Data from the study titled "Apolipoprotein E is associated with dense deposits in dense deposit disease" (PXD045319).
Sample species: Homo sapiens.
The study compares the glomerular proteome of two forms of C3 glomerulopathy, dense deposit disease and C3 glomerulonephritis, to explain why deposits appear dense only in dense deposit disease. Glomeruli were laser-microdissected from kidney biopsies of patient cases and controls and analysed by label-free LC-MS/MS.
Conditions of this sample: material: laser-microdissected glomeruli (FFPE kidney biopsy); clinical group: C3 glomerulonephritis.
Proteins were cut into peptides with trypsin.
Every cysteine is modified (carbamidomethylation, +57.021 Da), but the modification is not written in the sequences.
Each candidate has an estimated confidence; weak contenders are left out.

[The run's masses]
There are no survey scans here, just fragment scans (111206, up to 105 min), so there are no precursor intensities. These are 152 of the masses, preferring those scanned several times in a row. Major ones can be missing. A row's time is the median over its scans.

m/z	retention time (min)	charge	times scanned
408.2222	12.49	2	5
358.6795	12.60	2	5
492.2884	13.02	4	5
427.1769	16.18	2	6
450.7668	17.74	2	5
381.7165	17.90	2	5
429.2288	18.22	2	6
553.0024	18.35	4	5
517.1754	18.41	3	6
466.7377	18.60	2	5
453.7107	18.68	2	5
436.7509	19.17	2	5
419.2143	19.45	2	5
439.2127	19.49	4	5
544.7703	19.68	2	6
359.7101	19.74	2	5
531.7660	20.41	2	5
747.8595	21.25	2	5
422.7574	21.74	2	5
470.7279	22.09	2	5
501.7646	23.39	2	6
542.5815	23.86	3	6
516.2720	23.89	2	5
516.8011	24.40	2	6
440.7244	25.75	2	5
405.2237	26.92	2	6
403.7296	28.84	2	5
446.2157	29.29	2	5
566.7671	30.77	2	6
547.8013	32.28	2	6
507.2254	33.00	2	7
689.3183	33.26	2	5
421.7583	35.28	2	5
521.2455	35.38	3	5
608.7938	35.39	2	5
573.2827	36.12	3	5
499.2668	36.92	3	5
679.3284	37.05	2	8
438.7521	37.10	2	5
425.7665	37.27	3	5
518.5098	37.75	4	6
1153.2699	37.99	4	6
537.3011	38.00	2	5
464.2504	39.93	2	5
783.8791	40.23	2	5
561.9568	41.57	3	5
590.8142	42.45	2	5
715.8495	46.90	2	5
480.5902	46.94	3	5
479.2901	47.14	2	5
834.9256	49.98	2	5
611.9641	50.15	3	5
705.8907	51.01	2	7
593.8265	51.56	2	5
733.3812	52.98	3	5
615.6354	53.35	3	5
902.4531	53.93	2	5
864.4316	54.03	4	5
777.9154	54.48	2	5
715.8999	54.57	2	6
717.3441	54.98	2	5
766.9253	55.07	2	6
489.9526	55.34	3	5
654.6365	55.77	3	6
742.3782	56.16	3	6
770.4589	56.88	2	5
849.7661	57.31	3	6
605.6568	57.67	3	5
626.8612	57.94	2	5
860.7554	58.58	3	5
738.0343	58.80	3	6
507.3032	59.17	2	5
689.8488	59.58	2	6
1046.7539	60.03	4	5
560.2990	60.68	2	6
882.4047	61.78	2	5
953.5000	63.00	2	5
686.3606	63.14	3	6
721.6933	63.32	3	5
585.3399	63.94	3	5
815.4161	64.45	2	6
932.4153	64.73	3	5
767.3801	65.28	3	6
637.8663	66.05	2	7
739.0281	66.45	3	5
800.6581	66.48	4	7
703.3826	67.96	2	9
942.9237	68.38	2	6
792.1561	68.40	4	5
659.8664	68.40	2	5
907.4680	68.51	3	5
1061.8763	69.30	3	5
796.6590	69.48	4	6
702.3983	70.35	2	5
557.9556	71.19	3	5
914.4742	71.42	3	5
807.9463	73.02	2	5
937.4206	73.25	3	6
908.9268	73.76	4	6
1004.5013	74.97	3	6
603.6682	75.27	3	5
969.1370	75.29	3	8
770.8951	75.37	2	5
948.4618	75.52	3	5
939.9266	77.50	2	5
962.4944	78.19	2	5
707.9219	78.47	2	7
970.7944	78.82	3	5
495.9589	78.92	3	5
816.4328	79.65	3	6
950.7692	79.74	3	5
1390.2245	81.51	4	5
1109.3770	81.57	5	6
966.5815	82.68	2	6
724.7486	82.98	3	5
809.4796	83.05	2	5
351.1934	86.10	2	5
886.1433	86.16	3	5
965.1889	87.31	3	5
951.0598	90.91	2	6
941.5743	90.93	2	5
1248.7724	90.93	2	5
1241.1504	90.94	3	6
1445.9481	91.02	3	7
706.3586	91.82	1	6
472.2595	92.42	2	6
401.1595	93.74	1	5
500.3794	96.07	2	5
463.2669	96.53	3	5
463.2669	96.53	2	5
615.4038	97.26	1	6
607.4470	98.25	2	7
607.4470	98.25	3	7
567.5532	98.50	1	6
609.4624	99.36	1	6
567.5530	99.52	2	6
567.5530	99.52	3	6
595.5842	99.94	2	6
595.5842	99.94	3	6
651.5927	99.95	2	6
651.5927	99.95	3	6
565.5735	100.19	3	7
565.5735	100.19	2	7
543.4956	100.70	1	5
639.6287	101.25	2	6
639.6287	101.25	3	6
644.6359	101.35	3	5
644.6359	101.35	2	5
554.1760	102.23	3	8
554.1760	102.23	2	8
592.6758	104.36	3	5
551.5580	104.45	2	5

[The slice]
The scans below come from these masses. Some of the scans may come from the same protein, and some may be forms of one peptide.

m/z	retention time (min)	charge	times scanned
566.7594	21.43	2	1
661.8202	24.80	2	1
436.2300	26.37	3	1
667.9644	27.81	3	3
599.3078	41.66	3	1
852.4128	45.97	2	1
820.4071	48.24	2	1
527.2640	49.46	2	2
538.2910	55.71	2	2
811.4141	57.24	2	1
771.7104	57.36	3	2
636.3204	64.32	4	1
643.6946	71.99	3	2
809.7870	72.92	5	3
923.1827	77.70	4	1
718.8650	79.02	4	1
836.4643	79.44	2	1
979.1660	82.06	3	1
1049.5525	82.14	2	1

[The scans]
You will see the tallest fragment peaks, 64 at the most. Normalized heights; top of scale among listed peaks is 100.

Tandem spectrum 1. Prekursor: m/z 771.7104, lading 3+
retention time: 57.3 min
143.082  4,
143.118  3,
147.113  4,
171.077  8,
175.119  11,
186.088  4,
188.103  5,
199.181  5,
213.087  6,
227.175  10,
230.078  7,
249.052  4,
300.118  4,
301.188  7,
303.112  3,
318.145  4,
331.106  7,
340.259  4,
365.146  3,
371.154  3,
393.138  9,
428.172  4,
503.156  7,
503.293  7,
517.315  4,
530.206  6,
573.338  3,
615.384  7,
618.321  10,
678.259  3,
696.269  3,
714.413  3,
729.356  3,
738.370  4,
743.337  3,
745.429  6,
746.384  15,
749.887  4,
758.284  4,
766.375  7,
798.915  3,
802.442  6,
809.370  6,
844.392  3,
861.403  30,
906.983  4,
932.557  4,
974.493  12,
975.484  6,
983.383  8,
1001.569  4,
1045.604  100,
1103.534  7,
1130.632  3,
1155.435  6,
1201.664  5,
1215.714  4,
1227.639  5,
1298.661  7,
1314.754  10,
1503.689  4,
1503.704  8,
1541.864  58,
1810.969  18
Top candidate: GDP(ox)GCP(ox)GAEGPAGIP(ox)GFLGLKGP(ox)K - 35%
Annotated peaks: {"147.11": "y1", "615.38": "y6", "932.56": "y9", "1045.60": "y10", "1215.71": "y12", "1810.97": "y19", "503.16": "b5", "1155.44": "b13", "318.15": "P(ox)GF internal", "331.11": "P(ox)GC internal", "371.15": "P(ox)GAE internal"}

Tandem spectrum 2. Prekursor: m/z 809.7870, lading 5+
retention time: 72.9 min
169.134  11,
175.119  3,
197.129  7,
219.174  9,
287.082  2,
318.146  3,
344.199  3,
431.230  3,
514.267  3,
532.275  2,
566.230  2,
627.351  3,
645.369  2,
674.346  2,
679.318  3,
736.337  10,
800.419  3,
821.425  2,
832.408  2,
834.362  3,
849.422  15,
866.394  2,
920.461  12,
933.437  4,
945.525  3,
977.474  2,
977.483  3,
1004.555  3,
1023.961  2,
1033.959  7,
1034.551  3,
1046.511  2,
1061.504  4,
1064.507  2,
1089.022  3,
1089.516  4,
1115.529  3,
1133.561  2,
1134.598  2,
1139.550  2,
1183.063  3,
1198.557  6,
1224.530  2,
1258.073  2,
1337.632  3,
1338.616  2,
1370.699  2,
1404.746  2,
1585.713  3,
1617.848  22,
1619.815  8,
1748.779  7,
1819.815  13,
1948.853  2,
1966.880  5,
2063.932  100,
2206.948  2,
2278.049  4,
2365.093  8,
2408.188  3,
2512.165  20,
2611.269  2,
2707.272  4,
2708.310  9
Top candidate: AHNQDLGLAGSCLPVFSTLPFAYCNIHQVCHYAQR - 99%
Annotated peaks: {"175.12": "y1", "674.35": "y5", "834.36": "y6", "933.44": "y7", "1061.50": "y8", "1198.56": "y9", "1585.71": "y12", "1748.78": "y13", "1819.82": "y14", "1966.88": "y15", "2063.93": "y16", "1089.02": "y17 2+", "2278.05": "y18", "1139.55": "y18 2+", "2365.09": "y19", "1183.06": "y19 2+", "2512.17": "y20", "2611.27": "y21", "2708.31": "y22", "566.23": "b5", "679.32": "b6", "736.34": "b7", "849.42": "b8", "920.46": "b9", "977.48": "b10", "1064.51": "b11", "1224.53": "b12", "1337.63": "b13", "1023.96": "y16-NH3 2+", "832.41": "b8-NH3", "1046.51": "b11-H2O", "821.43": "a8", "169.13": "PV-CO internal", "197.13": "PV internal", "344.20": "PVF internal", "431.23": "PVFS internal", "532.28": "PVFST internal", "1089.52": "y17 2+ isotope"}

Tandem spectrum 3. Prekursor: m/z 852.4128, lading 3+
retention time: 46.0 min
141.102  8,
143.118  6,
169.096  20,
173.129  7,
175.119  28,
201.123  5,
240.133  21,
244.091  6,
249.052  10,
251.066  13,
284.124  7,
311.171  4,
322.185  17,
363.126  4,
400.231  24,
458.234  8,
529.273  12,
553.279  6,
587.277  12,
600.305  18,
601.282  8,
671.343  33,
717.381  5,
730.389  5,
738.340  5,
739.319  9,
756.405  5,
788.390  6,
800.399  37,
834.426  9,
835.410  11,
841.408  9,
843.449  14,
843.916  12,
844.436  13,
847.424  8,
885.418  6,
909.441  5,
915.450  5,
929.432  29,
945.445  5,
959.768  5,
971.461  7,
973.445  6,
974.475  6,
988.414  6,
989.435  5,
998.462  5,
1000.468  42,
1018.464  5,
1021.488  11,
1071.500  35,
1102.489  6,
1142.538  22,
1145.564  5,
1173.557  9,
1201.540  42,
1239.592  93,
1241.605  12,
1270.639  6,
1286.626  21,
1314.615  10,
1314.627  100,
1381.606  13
Top candidate: LDDGSAGTRDGGVLPAAAEEAAEGPAR as its M+2 isotope - 99%
Annotated peaks: {"175.12": "y1", "400.23": "y4", "529.27": "y5", "600.31": "y6", "671.34": "y7", "800.40": "y8", "929.43": "y9", "1000.47": "y10", "1071.50": "y11", "1142.54": "y12", "1239.59": "y13", "988.41": "b10", "1102.49": "b12", "1201.54": "b13", "601.28": "b13 2+", "1314.63": "b14", "717.38": "y15-H2O 2+", "201.12": "a2", "1286.63": "a14", "141.10": "PA-CO internal", "169.10": "PA internal", "240.13": "PAA internal", "284.12": "EGP internal", "311.17": "PAAA internal"}

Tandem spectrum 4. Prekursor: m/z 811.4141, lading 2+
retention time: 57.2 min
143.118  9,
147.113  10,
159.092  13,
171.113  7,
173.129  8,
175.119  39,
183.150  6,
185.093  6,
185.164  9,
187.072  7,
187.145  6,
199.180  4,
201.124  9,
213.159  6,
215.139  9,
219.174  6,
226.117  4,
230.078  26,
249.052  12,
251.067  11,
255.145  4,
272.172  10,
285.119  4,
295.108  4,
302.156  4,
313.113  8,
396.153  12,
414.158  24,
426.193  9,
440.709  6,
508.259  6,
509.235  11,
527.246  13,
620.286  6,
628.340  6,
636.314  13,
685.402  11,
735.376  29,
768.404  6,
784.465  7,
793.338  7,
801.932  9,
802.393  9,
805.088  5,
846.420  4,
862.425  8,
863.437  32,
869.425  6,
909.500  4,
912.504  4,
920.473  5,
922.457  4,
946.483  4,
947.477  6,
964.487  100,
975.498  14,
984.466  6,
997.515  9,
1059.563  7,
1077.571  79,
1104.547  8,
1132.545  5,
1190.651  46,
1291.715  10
Top candidate: DNTTLLTQVQTTMR - 99%
Annotated peaks: {"175.12": "y1", "508.26": "y4", "636.31": "y5", "735.38": "y6", "863.44": "y7", "964.49": "y8", "1077.57": "y9", "1190.65": "y10", "1291.72": "y11", "230.08": "b2", "846.42": "y7-NH3", "946.48": "y8-H2O", "947.48": "y8-NH3", "1059.56": "y9-H2O", "313.11": "b3-H2O", "414.16": "b4-H2O", "527.25": "b5-H2O", "869.43": "b8-H2O", "187.15": "TL-CO internal", "215.14": "TL internal"}

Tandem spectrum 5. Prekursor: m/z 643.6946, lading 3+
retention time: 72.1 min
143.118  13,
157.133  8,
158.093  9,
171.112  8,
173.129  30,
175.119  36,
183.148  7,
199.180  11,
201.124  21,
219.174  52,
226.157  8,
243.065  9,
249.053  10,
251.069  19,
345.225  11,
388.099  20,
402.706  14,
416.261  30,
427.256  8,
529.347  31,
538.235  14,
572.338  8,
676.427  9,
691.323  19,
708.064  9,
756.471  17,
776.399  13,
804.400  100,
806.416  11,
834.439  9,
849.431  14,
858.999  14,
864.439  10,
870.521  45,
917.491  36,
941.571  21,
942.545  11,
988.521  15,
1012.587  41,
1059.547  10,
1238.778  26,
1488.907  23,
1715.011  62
Top candidate: TRNTMSLLAANNLLAGLR - 99%
Annotated peaks: {"175.12": "y1", "345.23": "y3", "416.26": "y4", "529.35": "y5", "756.47": "y7", "870.52": "y8", "941.57": "y9", "1012.59": "y10", "1238.78": "y12", "691.32": "b6", "804.40": "b7", "402.71": "b7 2+", "917.49": "b8", "988.52": "b9", "1059.55": "b10", "158.09": "y1-NH3", "427.26": "y8-NH3 2+", "143.12": "GL-CO internal", "171.11": "GL internal", "173.13": "SL-CO internal", "201.12": "SL internal"}

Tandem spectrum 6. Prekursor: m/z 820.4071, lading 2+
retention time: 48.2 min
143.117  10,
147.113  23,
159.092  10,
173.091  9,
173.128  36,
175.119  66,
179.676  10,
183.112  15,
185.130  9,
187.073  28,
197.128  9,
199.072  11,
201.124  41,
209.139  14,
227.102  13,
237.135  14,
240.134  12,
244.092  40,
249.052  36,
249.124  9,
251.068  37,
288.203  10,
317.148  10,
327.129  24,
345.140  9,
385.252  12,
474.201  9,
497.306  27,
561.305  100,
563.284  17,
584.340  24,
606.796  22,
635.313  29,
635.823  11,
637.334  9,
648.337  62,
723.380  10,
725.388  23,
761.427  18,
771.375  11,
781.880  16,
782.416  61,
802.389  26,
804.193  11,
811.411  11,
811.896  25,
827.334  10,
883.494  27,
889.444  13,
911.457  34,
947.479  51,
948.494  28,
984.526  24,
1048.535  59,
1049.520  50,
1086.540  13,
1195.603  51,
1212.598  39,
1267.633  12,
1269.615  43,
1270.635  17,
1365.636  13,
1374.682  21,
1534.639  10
Top candidate: GELAGPGFEGPGGEPIR - 99%
Annotated peaks: {"175.12": "y1", "288.20": "y2", "385.25": "y3", "725.39": "y7", "782.42": "y8", "911.46": "y9", "1212.60": "y12", "606.80": "y12 2+", "1269.62": "y13", "635.31": "y13 2+", "187.07": "b2", "811.41": "parent-H2O 2+", "811.90": "parent-NH3 2+", "244.09": "GGE internal"}

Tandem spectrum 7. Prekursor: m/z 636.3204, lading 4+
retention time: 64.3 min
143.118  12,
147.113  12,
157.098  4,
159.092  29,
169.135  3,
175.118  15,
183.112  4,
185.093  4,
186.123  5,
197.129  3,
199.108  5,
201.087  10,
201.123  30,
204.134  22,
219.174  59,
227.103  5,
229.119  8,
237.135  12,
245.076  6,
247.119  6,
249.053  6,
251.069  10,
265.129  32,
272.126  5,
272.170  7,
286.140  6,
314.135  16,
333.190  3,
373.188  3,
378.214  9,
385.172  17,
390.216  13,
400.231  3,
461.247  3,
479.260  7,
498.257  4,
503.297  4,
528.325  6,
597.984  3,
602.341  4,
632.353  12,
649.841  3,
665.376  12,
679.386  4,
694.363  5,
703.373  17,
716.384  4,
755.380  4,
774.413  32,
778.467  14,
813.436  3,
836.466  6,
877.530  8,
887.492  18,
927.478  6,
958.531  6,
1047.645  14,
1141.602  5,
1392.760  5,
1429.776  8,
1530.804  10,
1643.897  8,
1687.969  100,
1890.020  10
Top candidate: DLGVDETCLFESEGLVLHKQPR - 99%
Annotated peaks: {"175.12": "y1", "272.17": "y2", "400.23": "y3", "528.33": "y4", "665.38": "y5", "333.19": "y5 2+", "778.47": "y6", "877.53": "y7", "1047.65": "y9", "632.35": "y11 2+", "1392.76": "y12", "229.12": "b2", "286.14": "b3", "201.12": "a2"}

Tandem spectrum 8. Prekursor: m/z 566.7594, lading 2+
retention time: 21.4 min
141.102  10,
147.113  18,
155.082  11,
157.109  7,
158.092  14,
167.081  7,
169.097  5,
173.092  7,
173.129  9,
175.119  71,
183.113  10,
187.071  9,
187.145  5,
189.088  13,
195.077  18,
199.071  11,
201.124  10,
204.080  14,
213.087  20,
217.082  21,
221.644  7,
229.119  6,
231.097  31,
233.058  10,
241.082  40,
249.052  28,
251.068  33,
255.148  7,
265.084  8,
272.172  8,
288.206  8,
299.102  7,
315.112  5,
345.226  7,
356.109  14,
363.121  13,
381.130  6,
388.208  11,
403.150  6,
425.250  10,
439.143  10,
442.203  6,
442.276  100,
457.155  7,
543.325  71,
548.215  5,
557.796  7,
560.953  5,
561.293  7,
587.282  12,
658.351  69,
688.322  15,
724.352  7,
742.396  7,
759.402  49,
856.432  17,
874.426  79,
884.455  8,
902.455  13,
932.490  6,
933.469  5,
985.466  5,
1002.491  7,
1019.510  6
Top candidate: EEDTDTPGLR - 99%
Annotated peaks: {"175.12": "y1", "288.21": "y2", "345.23": "y3", "442.28": "y4", "543.33": "y5", "272.17": "y5 2+", "658.35": "y6", "759.40": "y7", "874.43": "y8", "157.11": "y1-H2O", "158.09": "y1-NH3", "425.25": "y4-NH3", "985.47": "y9-H2O", "241.08": "b2-H2O", "356.11": "b3-H2O", "457.16": "b4-H2O", "231.10": "a2", "155.08": "PG internal", "189.09": "DT-CO internal", "199.07": "DT-H2O internal", "217.08": "DT internal"}

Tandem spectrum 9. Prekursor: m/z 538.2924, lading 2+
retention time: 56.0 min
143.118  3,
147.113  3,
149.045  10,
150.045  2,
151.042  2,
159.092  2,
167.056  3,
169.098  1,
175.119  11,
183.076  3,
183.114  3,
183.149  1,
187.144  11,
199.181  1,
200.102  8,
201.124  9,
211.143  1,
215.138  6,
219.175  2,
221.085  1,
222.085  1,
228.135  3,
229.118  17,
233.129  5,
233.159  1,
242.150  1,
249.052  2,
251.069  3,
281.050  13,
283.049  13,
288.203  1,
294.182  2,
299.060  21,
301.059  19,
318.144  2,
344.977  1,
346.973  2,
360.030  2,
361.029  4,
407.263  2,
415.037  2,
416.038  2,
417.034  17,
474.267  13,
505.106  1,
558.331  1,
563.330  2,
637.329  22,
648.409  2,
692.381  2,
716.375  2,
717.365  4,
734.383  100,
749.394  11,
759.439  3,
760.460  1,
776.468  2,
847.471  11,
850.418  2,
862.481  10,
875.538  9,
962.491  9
Top candidate: LDLPYGLER - 99%
Annotated peaks: {"175.12": "y1", "474.27": "y4", "637.33": "y5", "734.38": "y6", "847.47": "y7", "962.49": "y8", "229.12": "b2", "716.38": "y6-H2O", "201.12": "a2", "183.15": "LP-CO internal", "211.14": "LP internal", "318.14": "PYG internal"}

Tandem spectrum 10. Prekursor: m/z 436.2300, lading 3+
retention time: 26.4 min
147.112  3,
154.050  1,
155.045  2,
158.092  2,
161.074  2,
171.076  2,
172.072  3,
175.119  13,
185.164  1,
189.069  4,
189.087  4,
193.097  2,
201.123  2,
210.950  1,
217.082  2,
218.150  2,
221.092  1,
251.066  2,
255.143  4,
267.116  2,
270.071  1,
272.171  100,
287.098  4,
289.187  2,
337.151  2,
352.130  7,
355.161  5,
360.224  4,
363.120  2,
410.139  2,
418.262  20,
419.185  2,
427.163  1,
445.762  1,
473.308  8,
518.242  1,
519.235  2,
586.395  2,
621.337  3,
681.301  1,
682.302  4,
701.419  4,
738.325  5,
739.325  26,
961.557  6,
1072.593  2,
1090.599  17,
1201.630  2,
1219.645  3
Top candidate: SEEAIRPYVSR - 99%
Annotated peaks: {"175.12": "y1", "621.34": "y5", "445.76": "y7 2+", "961.56": "y8", "1090.60": "y9", "1219.65": "y10", "217.08": "b2", "158.09": "y1-NH3", "1072.59": "y9-H2O", "1201.63": "y10-H2O", "189.09": "a2"}

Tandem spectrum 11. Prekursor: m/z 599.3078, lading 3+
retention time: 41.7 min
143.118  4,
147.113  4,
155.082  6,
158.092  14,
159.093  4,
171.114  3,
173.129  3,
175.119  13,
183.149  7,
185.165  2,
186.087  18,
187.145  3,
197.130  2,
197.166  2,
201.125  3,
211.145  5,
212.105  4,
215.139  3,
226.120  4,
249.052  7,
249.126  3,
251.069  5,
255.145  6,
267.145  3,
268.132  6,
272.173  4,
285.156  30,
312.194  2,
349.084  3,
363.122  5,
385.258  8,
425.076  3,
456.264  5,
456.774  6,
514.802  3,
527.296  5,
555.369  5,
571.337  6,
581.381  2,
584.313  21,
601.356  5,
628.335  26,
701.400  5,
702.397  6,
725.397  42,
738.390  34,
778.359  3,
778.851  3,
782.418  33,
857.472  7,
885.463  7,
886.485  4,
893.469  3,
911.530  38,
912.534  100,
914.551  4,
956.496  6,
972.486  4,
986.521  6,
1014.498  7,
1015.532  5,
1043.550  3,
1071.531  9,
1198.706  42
Relative to scan 6, the neutral mass is about 156.10 Da heavier. Recurring here: that scan's y1, y3, y7 and y8.
Top candidate: RGELAGPGFEGPGGEPIR - 95%
Annotated peaks: {"175.12": "y1", "385.26": "y3", "628.34": "y6", "725.40": "y7", "782.42": "y8", "456.26": "b4", "527.30": "b5", "584.31": "b6", "738.39": "b8", "885.46": "b9", "1014.50": "b10", "1071.53": "b11", "158.09": "y1-NH3", "255.15": "b5-H2O 2+", "857.47": "a9", "212.11": "GPG internal", "226.12": "AGP internal", "159.09": "y1-NH3 isotope"}

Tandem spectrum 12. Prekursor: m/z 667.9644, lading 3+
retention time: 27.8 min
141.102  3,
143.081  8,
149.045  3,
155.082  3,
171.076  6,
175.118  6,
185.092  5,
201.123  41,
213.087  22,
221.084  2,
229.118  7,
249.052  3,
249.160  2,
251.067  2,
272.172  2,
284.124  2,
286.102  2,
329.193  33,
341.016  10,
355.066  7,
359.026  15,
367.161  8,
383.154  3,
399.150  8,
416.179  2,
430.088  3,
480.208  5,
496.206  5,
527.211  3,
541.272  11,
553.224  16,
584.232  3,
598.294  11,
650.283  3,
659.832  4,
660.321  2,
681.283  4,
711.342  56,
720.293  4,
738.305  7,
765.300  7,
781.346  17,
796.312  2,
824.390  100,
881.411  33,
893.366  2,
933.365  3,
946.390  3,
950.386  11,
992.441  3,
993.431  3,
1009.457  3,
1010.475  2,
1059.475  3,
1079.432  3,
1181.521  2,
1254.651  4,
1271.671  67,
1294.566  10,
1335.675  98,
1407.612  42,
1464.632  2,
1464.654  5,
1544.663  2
Top candidate: DIPDP(ox)GPP(ox)GDQGP(ox)P(ox)GPDGPR - 65%; or DIPDPGP(ox)P(ox)GDQGP(ox)P(ox)GPDGPR - 20%
The site of the modification is ambiguous.
Annotated peaks for the leading candidate: {"175.12": "y1", "272.17": "y2", "329.19": "y3", "541.27": "y5", "598.29": "y6", "711.34": "y7", "824.39": "y8", "881.41": "y9", "1181.52": "y12", "1294.57": "y13", "781.35": "y16 2+", "229.12": "b2", "992.44": "y10-NH3", "1544.66": "y16-NH3", "201.12": "a2", "143.08": "P(ox)G-CO internal", "155.08": "GP internal", "171.08": "P(ox)G internal", "185.09": "PD-CO internal", "213.09": "PD internal", "284.12": "GP(ox)P(ox) internal", "286.10": "DP(ox)G internal", "367.16": "PDGP internal", "383.15": "PDP(ox)G internal", "480.21": "PDP(ox)GP internal", "496.21": "P(ox)P(ox)GPD internal", "553.22": "P(ox)GPP(ox)GD internal", "584.23": "P(ox)GDQGP(ox) internal"}

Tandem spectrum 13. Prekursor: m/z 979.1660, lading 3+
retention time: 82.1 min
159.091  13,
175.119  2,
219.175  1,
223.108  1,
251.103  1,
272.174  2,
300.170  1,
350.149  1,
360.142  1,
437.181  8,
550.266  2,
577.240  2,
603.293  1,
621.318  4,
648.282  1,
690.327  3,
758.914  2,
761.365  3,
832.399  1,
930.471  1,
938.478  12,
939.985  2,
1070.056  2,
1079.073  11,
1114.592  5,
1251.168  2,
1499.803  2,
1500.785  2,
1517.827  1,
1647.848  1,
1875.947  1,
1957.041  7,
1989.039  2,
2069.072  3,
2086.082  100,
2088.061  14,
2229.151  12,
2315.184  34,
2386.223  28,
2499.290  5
Top candidate: SYWLASAAPLPMMPLSEEAIRPYVSR - 90%
Annotated peaks: {"175.12": "y1", "758.91": "y13 2+", "1647.85": "y14", "1875.95": "y16", "938.48": "y16 2+", "1989.04": "y17", "2086.08": "y18", "1079.07": "y19 2+", "1114.59": "y20 2+", "2386.22": "y22", "2499.29": "y23", "251.10": "b2", "437.18": "b3", "550.27": "b4", "2315.18": "b21", "1499.80": "y13-NH3", "2069.07": "y18-NH3", "1070.06": "y19-H2O 2+", "603.29": "b5-H2O", "690.33": "b6-H2O", "761.37": "b7-H2O", "832.40": "b8-H2O", "223.11": "a2", "272.17": "WL-CO internal", "300.17": "WL internal", "350.15": "YW internal", "360.14": "PMM internal", "159.09": "imm. W"}

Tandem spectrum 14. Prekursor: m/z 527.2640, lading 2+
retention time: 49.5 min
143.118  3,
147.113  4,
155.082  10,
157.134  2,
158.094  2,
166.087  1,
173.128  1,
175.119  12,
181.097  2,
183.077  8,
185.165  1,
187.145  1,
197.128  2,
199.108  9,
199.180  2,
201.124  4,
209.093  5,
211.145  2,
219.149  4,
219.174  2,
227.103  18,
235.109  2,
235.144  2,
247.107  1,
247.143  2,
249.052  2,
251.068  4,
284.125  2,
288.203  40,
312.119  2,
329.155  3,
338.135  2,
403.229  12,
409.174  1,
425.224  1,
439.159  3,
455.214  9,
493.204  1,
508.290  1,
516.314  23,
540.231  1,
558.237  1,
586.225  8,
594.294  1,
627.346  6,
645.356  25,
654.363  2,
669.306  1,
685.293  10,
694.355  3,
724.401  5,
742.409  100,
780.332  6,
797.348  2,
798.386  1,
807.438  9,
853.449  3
Top candidate: (pyro)-QAEPELDLR - 99%
Annotated peaks: {"175.12": "y1", "288.20": "y2", "403.23": "y3", "516.31": "y4", "645.36": "y5", "742.41": "y6", "183.08": "b2", "312.12": "b3", "409.17": "b4", "158.09": "y1-NH3", "627.35": "y5-H2O", "724.40": "y6-H2O", "853.45": "y7-H2O", "155.08": "a2", "284.13": "a3", "199.11": "EP-CO internal", "209.09": "EP-H2O internal", "227.10": "EP internal", "455.21": "PELD internal"}

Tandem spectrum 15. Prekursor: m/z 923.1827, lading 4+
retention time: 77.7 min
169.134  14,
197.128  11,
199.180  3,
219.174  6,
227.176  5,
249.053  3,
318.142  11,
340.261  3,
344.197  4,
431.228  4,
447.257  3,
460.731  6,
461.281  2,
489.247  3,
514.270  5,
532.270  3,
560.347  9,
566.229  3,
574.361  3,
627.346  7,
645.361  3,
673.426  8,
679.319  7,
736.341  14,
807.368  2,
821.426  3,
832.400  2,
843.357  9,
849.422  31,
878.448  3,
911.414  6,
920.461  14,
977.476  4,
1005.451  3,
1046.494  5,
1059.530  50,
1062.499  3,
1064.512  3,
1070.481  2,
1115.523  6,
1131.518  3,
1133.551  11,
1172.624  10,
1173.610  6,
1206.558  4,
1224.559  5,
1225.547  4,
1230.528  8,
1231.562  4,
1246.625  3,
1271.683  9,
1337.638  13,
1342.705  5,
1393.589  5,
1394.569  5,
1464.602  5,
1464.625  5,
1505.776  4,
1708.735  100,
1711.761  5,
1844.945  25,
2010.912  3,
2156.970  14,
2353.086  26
Relative to scan 2, the neutral mass is about 355.20 Da lighter. Recurring here: scan 2's b5, b6, b7, b8, b9, b10, b11 and b13. Moved by the same mass: scan 2's y9 to 843.36 (y6 here), y12 to 1230.53 (y9 here), y13 to 1393.59 (y10 here), y14 to 1464.63 (y11 here), y16 to 1708.74 (y13 here).
Top candidate: AHNQDLGLAGSCLPVFSTLPFAYCNIHQVCHY - 99%
Annotated peaks: {"843.36": "y6", "1070.48": "y8", "1230.53": "y9", "1393.59": "y10", "1464.63": "y11", "1708.74": "y13", "911.41": "y14 2+", "1005.45": "y16 2+", "2156.97": "y17", "2353.09": "y19", "566.23": "b5", "679.32": "b6", "736.34": "b7", "849.42": "b8", "920.46": "b9", "460.73": "b9 2+", "977.48": "b10", "489.25": "b10 2+", "1064.51": "b11", "1224.56": "b12", "1337.64": "b13", "832.40": "b8-NH3", "1046.49": "b11-H2O", "821.43": "a8", "169.13": "PV-CO internal", "197.13": "PV internal", "344.20": "PVF internal", "431.23": "PVFS internal", "645.36": "PVFSTL internal"}

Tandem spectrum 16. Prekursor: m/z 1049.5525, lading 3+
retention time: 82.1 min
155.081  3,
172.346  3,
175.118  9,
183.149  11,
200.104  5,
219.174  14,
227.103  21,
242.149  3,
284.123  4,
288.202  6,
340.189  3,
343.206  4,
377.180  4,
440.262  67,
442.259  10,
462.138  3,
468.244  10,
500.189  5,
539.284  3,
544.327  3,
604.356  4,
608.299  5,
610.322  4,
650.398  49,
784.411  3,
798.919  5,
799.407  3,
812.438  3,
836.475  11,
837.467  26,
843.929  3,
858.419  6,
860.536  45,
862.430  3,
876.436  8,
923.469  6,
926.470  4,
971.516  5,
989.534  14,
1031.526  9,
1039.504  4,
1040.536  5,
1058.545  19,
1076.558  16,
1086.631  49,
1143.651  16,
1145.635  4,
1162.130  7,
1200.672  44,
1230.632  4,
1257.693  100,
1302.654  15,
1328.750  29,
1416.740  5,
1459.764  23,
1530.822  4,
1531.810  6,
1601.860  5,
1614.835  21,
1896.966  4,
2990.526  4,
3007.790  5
Top candidate: LLTFQGSELSPELQAAMAGGGPEPLPLPPAR as its M+2 isotope - 99%
Annotated peaks: {"175.12": "y1", "343.21": "y3", "440.26": "y4", "650.40": "y6", "860.54": "y8", "1086.63": "y10", "1143.65": "y11", "1200.67": "y12", "1257.69": "y13", "1328.75": "y14", "1459.76": "y15", "1530.82": "y16", "1601.86": "y17", "876.44": "b8", "989.53": "b9", "1076.56": "b10", "1302.65": "b12", "1614.84": "b15", "971.52": "b9-H2O", "1058.55": "b10-H2O", "155.08": "GP internal", "200.10": "QA internal", "227.10": "PE internal", "242.15": "LQ internal", "284.12": "GPE internal", "340.19": "PEL internal", "377.18": "TFQ internal", "468.24": "PELQ internal", "539.28": "PELQA internal", "610.32": "PELQAA internal"}

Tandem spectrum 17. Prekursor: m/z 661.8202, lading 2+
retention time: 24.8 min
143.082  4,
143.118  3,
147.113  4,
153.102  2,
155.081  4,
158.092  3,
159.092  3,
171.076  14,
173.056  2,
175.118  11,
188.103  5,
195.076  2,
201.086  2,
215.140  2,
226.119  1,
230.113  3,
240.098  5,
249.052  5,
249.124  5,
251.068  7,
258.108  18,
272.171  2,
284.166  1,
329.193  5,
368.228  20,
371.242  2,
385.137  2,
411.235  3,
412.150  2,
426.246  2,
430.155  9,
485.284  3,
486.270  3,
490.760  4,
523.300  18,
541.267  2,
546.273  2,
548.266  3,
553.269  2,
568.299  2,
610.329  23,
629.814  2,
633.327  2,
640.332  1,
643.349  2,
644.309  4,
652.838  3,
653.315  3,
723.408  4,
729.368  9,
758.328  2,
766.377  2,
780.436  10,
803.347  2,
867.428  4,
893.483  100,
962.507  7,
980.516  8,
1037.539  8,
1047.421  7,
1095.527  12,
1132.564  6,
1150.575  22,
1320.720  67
Top candidate: GDP(ox)GSP(ox)GISPPGPR - 90%
Annotated peaks: {"175.12": "y1", "272.17": "y2", "329.19": "y3", "426.25": "y4", "523.30": "y5", "610.33": "y6", "723.41": "y7", "780.44": "y8", "893.48": "y9", "980.52": "y10", "490.76": "y10 2+", "1037.54": "y11", "1150.58": "y12", "173.06": "b2", "430.16": "b5", "158.09": "y1-NH3", "962.51": "y10-H2O", "1132.56": "y12-H2O", "412.15": "b5-H2O", "258.11": "a3", "653.32": "parent-NH3 2+", "143.08": "P(ox)G-CO internal", "155.08": "PG internal", "171.08": "P(ox)G internal", "201.09": "SP(ox) internal"}

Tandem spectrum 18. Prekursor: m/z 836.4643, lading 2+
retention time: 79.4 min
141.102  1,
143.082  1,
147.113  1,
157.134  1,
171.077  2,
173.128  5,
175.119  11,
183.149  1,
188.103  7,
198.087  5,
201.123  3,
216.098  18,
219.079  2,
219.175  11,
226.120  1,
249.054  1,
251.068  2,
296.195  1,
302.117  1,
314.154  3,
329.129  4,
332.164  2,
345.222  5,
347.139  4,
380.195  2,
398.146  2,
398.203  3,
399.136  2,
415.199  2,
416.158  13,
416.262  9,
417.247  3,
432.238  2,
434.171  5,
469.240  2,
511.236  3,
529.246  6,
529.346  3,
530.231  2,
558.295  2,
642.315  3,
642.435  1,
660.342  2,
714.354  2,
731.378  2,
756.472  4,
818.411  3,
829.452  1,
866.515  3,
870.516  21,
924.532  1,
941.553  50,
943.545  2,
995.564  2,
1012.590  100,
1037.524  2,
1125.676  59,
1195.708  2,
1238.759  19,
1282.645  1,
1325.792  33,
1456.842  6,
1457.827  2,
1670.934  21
Against scan 5, this peptide measures about 257.15 Da lighter. Recurring here: that scan's y3, y4, y5, y7, y8, y9, y10 and y12. Shifted by that mass: that scan's b6 to 434.17 (b4 here), b8 to 660.34 (b6 here), b9 to 731.38 (b7 here).
Top candidate: NTMSLLAANNLLAGLR - 99%
Annotated peaks: {"175.12": "y1", "345.22": "y3", "416.26": "y4", "529.35": "y5", "642.44": "y6", "756.47": "y7", "870.52": "y8", "941.55": "y9", "1012.59": "y10", "1125.68": "y11", "1238.76": "y12", "1325.79": "y13", "1456.84": "y14", "216.10": "b2", "347.14": "b3", "434.17": "b4", "660.34": "b6", "731.38": "b7", "924.53": "y9-NH3", "995.56": "y10-NH3", "198.09": "b2-H2O", "329.13": "b3-H2O", "416.16": "b4-H2O", "529.25": "b5-H2O", "530.23": "b5-NH3", "714.35": "b7-NH3", "188.10": "a2", "143.08": "AA internal", "173.13": "SL-CO internal", "201.12": "SL internal", "219.08": "MS internal", "314.15": "MSL-H2O internal", "332.16": "MSL internal"}

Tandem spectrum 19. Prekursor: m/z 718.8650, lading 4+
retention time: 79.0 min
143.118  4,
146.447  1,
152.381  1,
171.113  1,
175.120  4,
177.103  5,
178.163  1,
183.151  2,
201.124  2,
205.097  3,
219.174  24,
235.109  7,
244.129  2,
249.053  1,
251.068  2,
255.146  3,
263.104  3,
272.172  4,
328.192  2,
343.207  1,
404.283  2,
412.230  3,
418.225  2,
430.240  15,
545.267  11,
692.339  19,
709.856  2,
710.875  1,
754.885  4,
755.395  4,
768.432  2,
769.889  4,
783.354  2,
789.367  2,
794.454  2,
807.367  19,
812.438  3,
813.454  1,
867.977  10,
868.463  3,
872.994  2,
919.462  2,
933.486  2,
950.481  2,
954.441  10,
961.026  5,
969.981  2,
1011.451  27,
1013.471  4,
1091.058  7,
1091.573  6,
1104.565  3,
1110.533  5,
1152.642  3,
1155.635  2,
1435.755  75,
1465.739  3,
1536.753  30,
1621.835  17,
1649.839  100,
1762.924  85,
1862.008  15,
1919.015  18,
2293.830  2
Top candidate: YTQSN(deam)GRRPFGISALIVGFDFDGTPR - 20%; or YTQSNGRR(cit)PFGISALIVGFDFDGTPR - 10%; or YTQSNGR(cit)RPFGISALIVGFDFDGTPR - 10%
The site of the modification is ambiguous.
Annotated peaks for the leading candidate: {"175.12": "y1", "272.17": "y2", "430.24": "y4", "545.27": "y5", "692.34": "y6", "807.37": "y7", "954.44": "y8", "1011.45": "y9", "1110.53": "y10", "1465.74": "b13", "1536.75": "b14", "1649.84": "b15", "1762.92": "b16", "1862.01": "b17", "1919.02": "b18", "1091.06": "b20 2+", "255.15": "y2-NH3", "412.23": "y4-H2O", "789.37": "y7-H2O", "1621.84": "a15", "143.12": "GI-CO internal", "171.11": "GI internal", "177.10": "FG-CO internal", "201.12": "IS internal", "205.10": "FG internal", "235.11": "FD-CO internal", "263.10": "FD internal"}

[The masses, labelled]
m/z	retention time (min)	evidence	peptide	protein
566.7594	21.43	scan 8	EEDTDTPGLR	ARHGEF17
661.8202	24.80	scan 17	GDP(ox)GSP(ox)GISPPGPR	COL4A4
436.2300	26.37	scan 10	SEEAIRPYVSR	COL4A4
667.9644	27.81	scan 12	DIPDP(ox)GPP(ox)GDQGP(ox)P(ox)GPDGPR (site uncertain)	COL4A4
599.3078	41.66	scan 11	RGELAGPGFEGPGGEPIR	ARHGEF17
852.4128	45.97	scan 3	LDDGSAGTRDGGVLPAAAEEAAEGPAR as its M+2 isotope	ARHGEF17
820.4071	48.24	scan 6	GELAGPGFEGPGGEPIR	ARHGEF17
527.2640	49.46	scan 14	(pyro)-QAEPELDLR	CAST
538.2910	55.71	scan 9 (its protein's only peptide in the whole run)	LDLPYGLER	FKBP4 (rests on one peptide)
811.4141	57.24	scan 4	DNTTLLTQVQTTMR	DCTN2
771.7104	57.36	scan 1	GDP(ox)GCP(ox)GAEGPAGIP(ox)GFLGLKGP(ox)K (only a guess)	COL4A4, if the peptide is right
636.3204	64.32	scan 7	DLGVDETCLFESEGLVLHKQPR	GAS2
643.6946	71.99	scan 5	TRNTMSLLAANNLLAGLR	GRHPR
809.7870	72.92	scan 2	AHNQDLGLAGSCLPVFSTLPFAYCNIHQVCHYAQR	COL4A4
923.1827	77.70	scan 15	AHNQDLGLAGSCLPVFSTLPFAYCNIHQVCHY	COL4A4
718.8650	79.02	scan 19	YTQSN(deam)GRRPFGISALIVGFDFDGTPR (only a guess)	PSMA7, if the peptide is right
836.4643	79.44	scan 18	NTMSLLAANNLLAGLR	GRHPR
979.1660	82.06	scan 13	SYWLASAAPLPMMPLSEEAIRPYVSR	COL4A4
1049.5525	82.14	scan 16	LLTFQGSELSPELQAAMAGGGPEPLPLPPAR as its M+2 isotope	CASKIN2

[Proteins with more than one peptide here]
- Scans 2, 10, 12, 13, 15 and 17: 6 peptides of Collagen alpha-4(IV) chain (COL4A4, P53420). These scans cover residues 1213-1226, 1253-1272, 1502-1536 and 1540-1565 of its 1690 residues. Scan 1 may belong here too.
- Scans 3, 6, 8 and 11: 4 peptides of Rho guanine nucleotide exchange factor 17 (ARHGEF17, Q96PE2). These scans cover residues 30-39, 94-120 and 834-851 of its 2063 residues.
- Scans 5 and 18: 2 peptides of Glyoxylate reductase/hydroxypyruvate reductase (GRHPR, Q9UBQ7). These scans cover residues 301-318 of its 328 residues.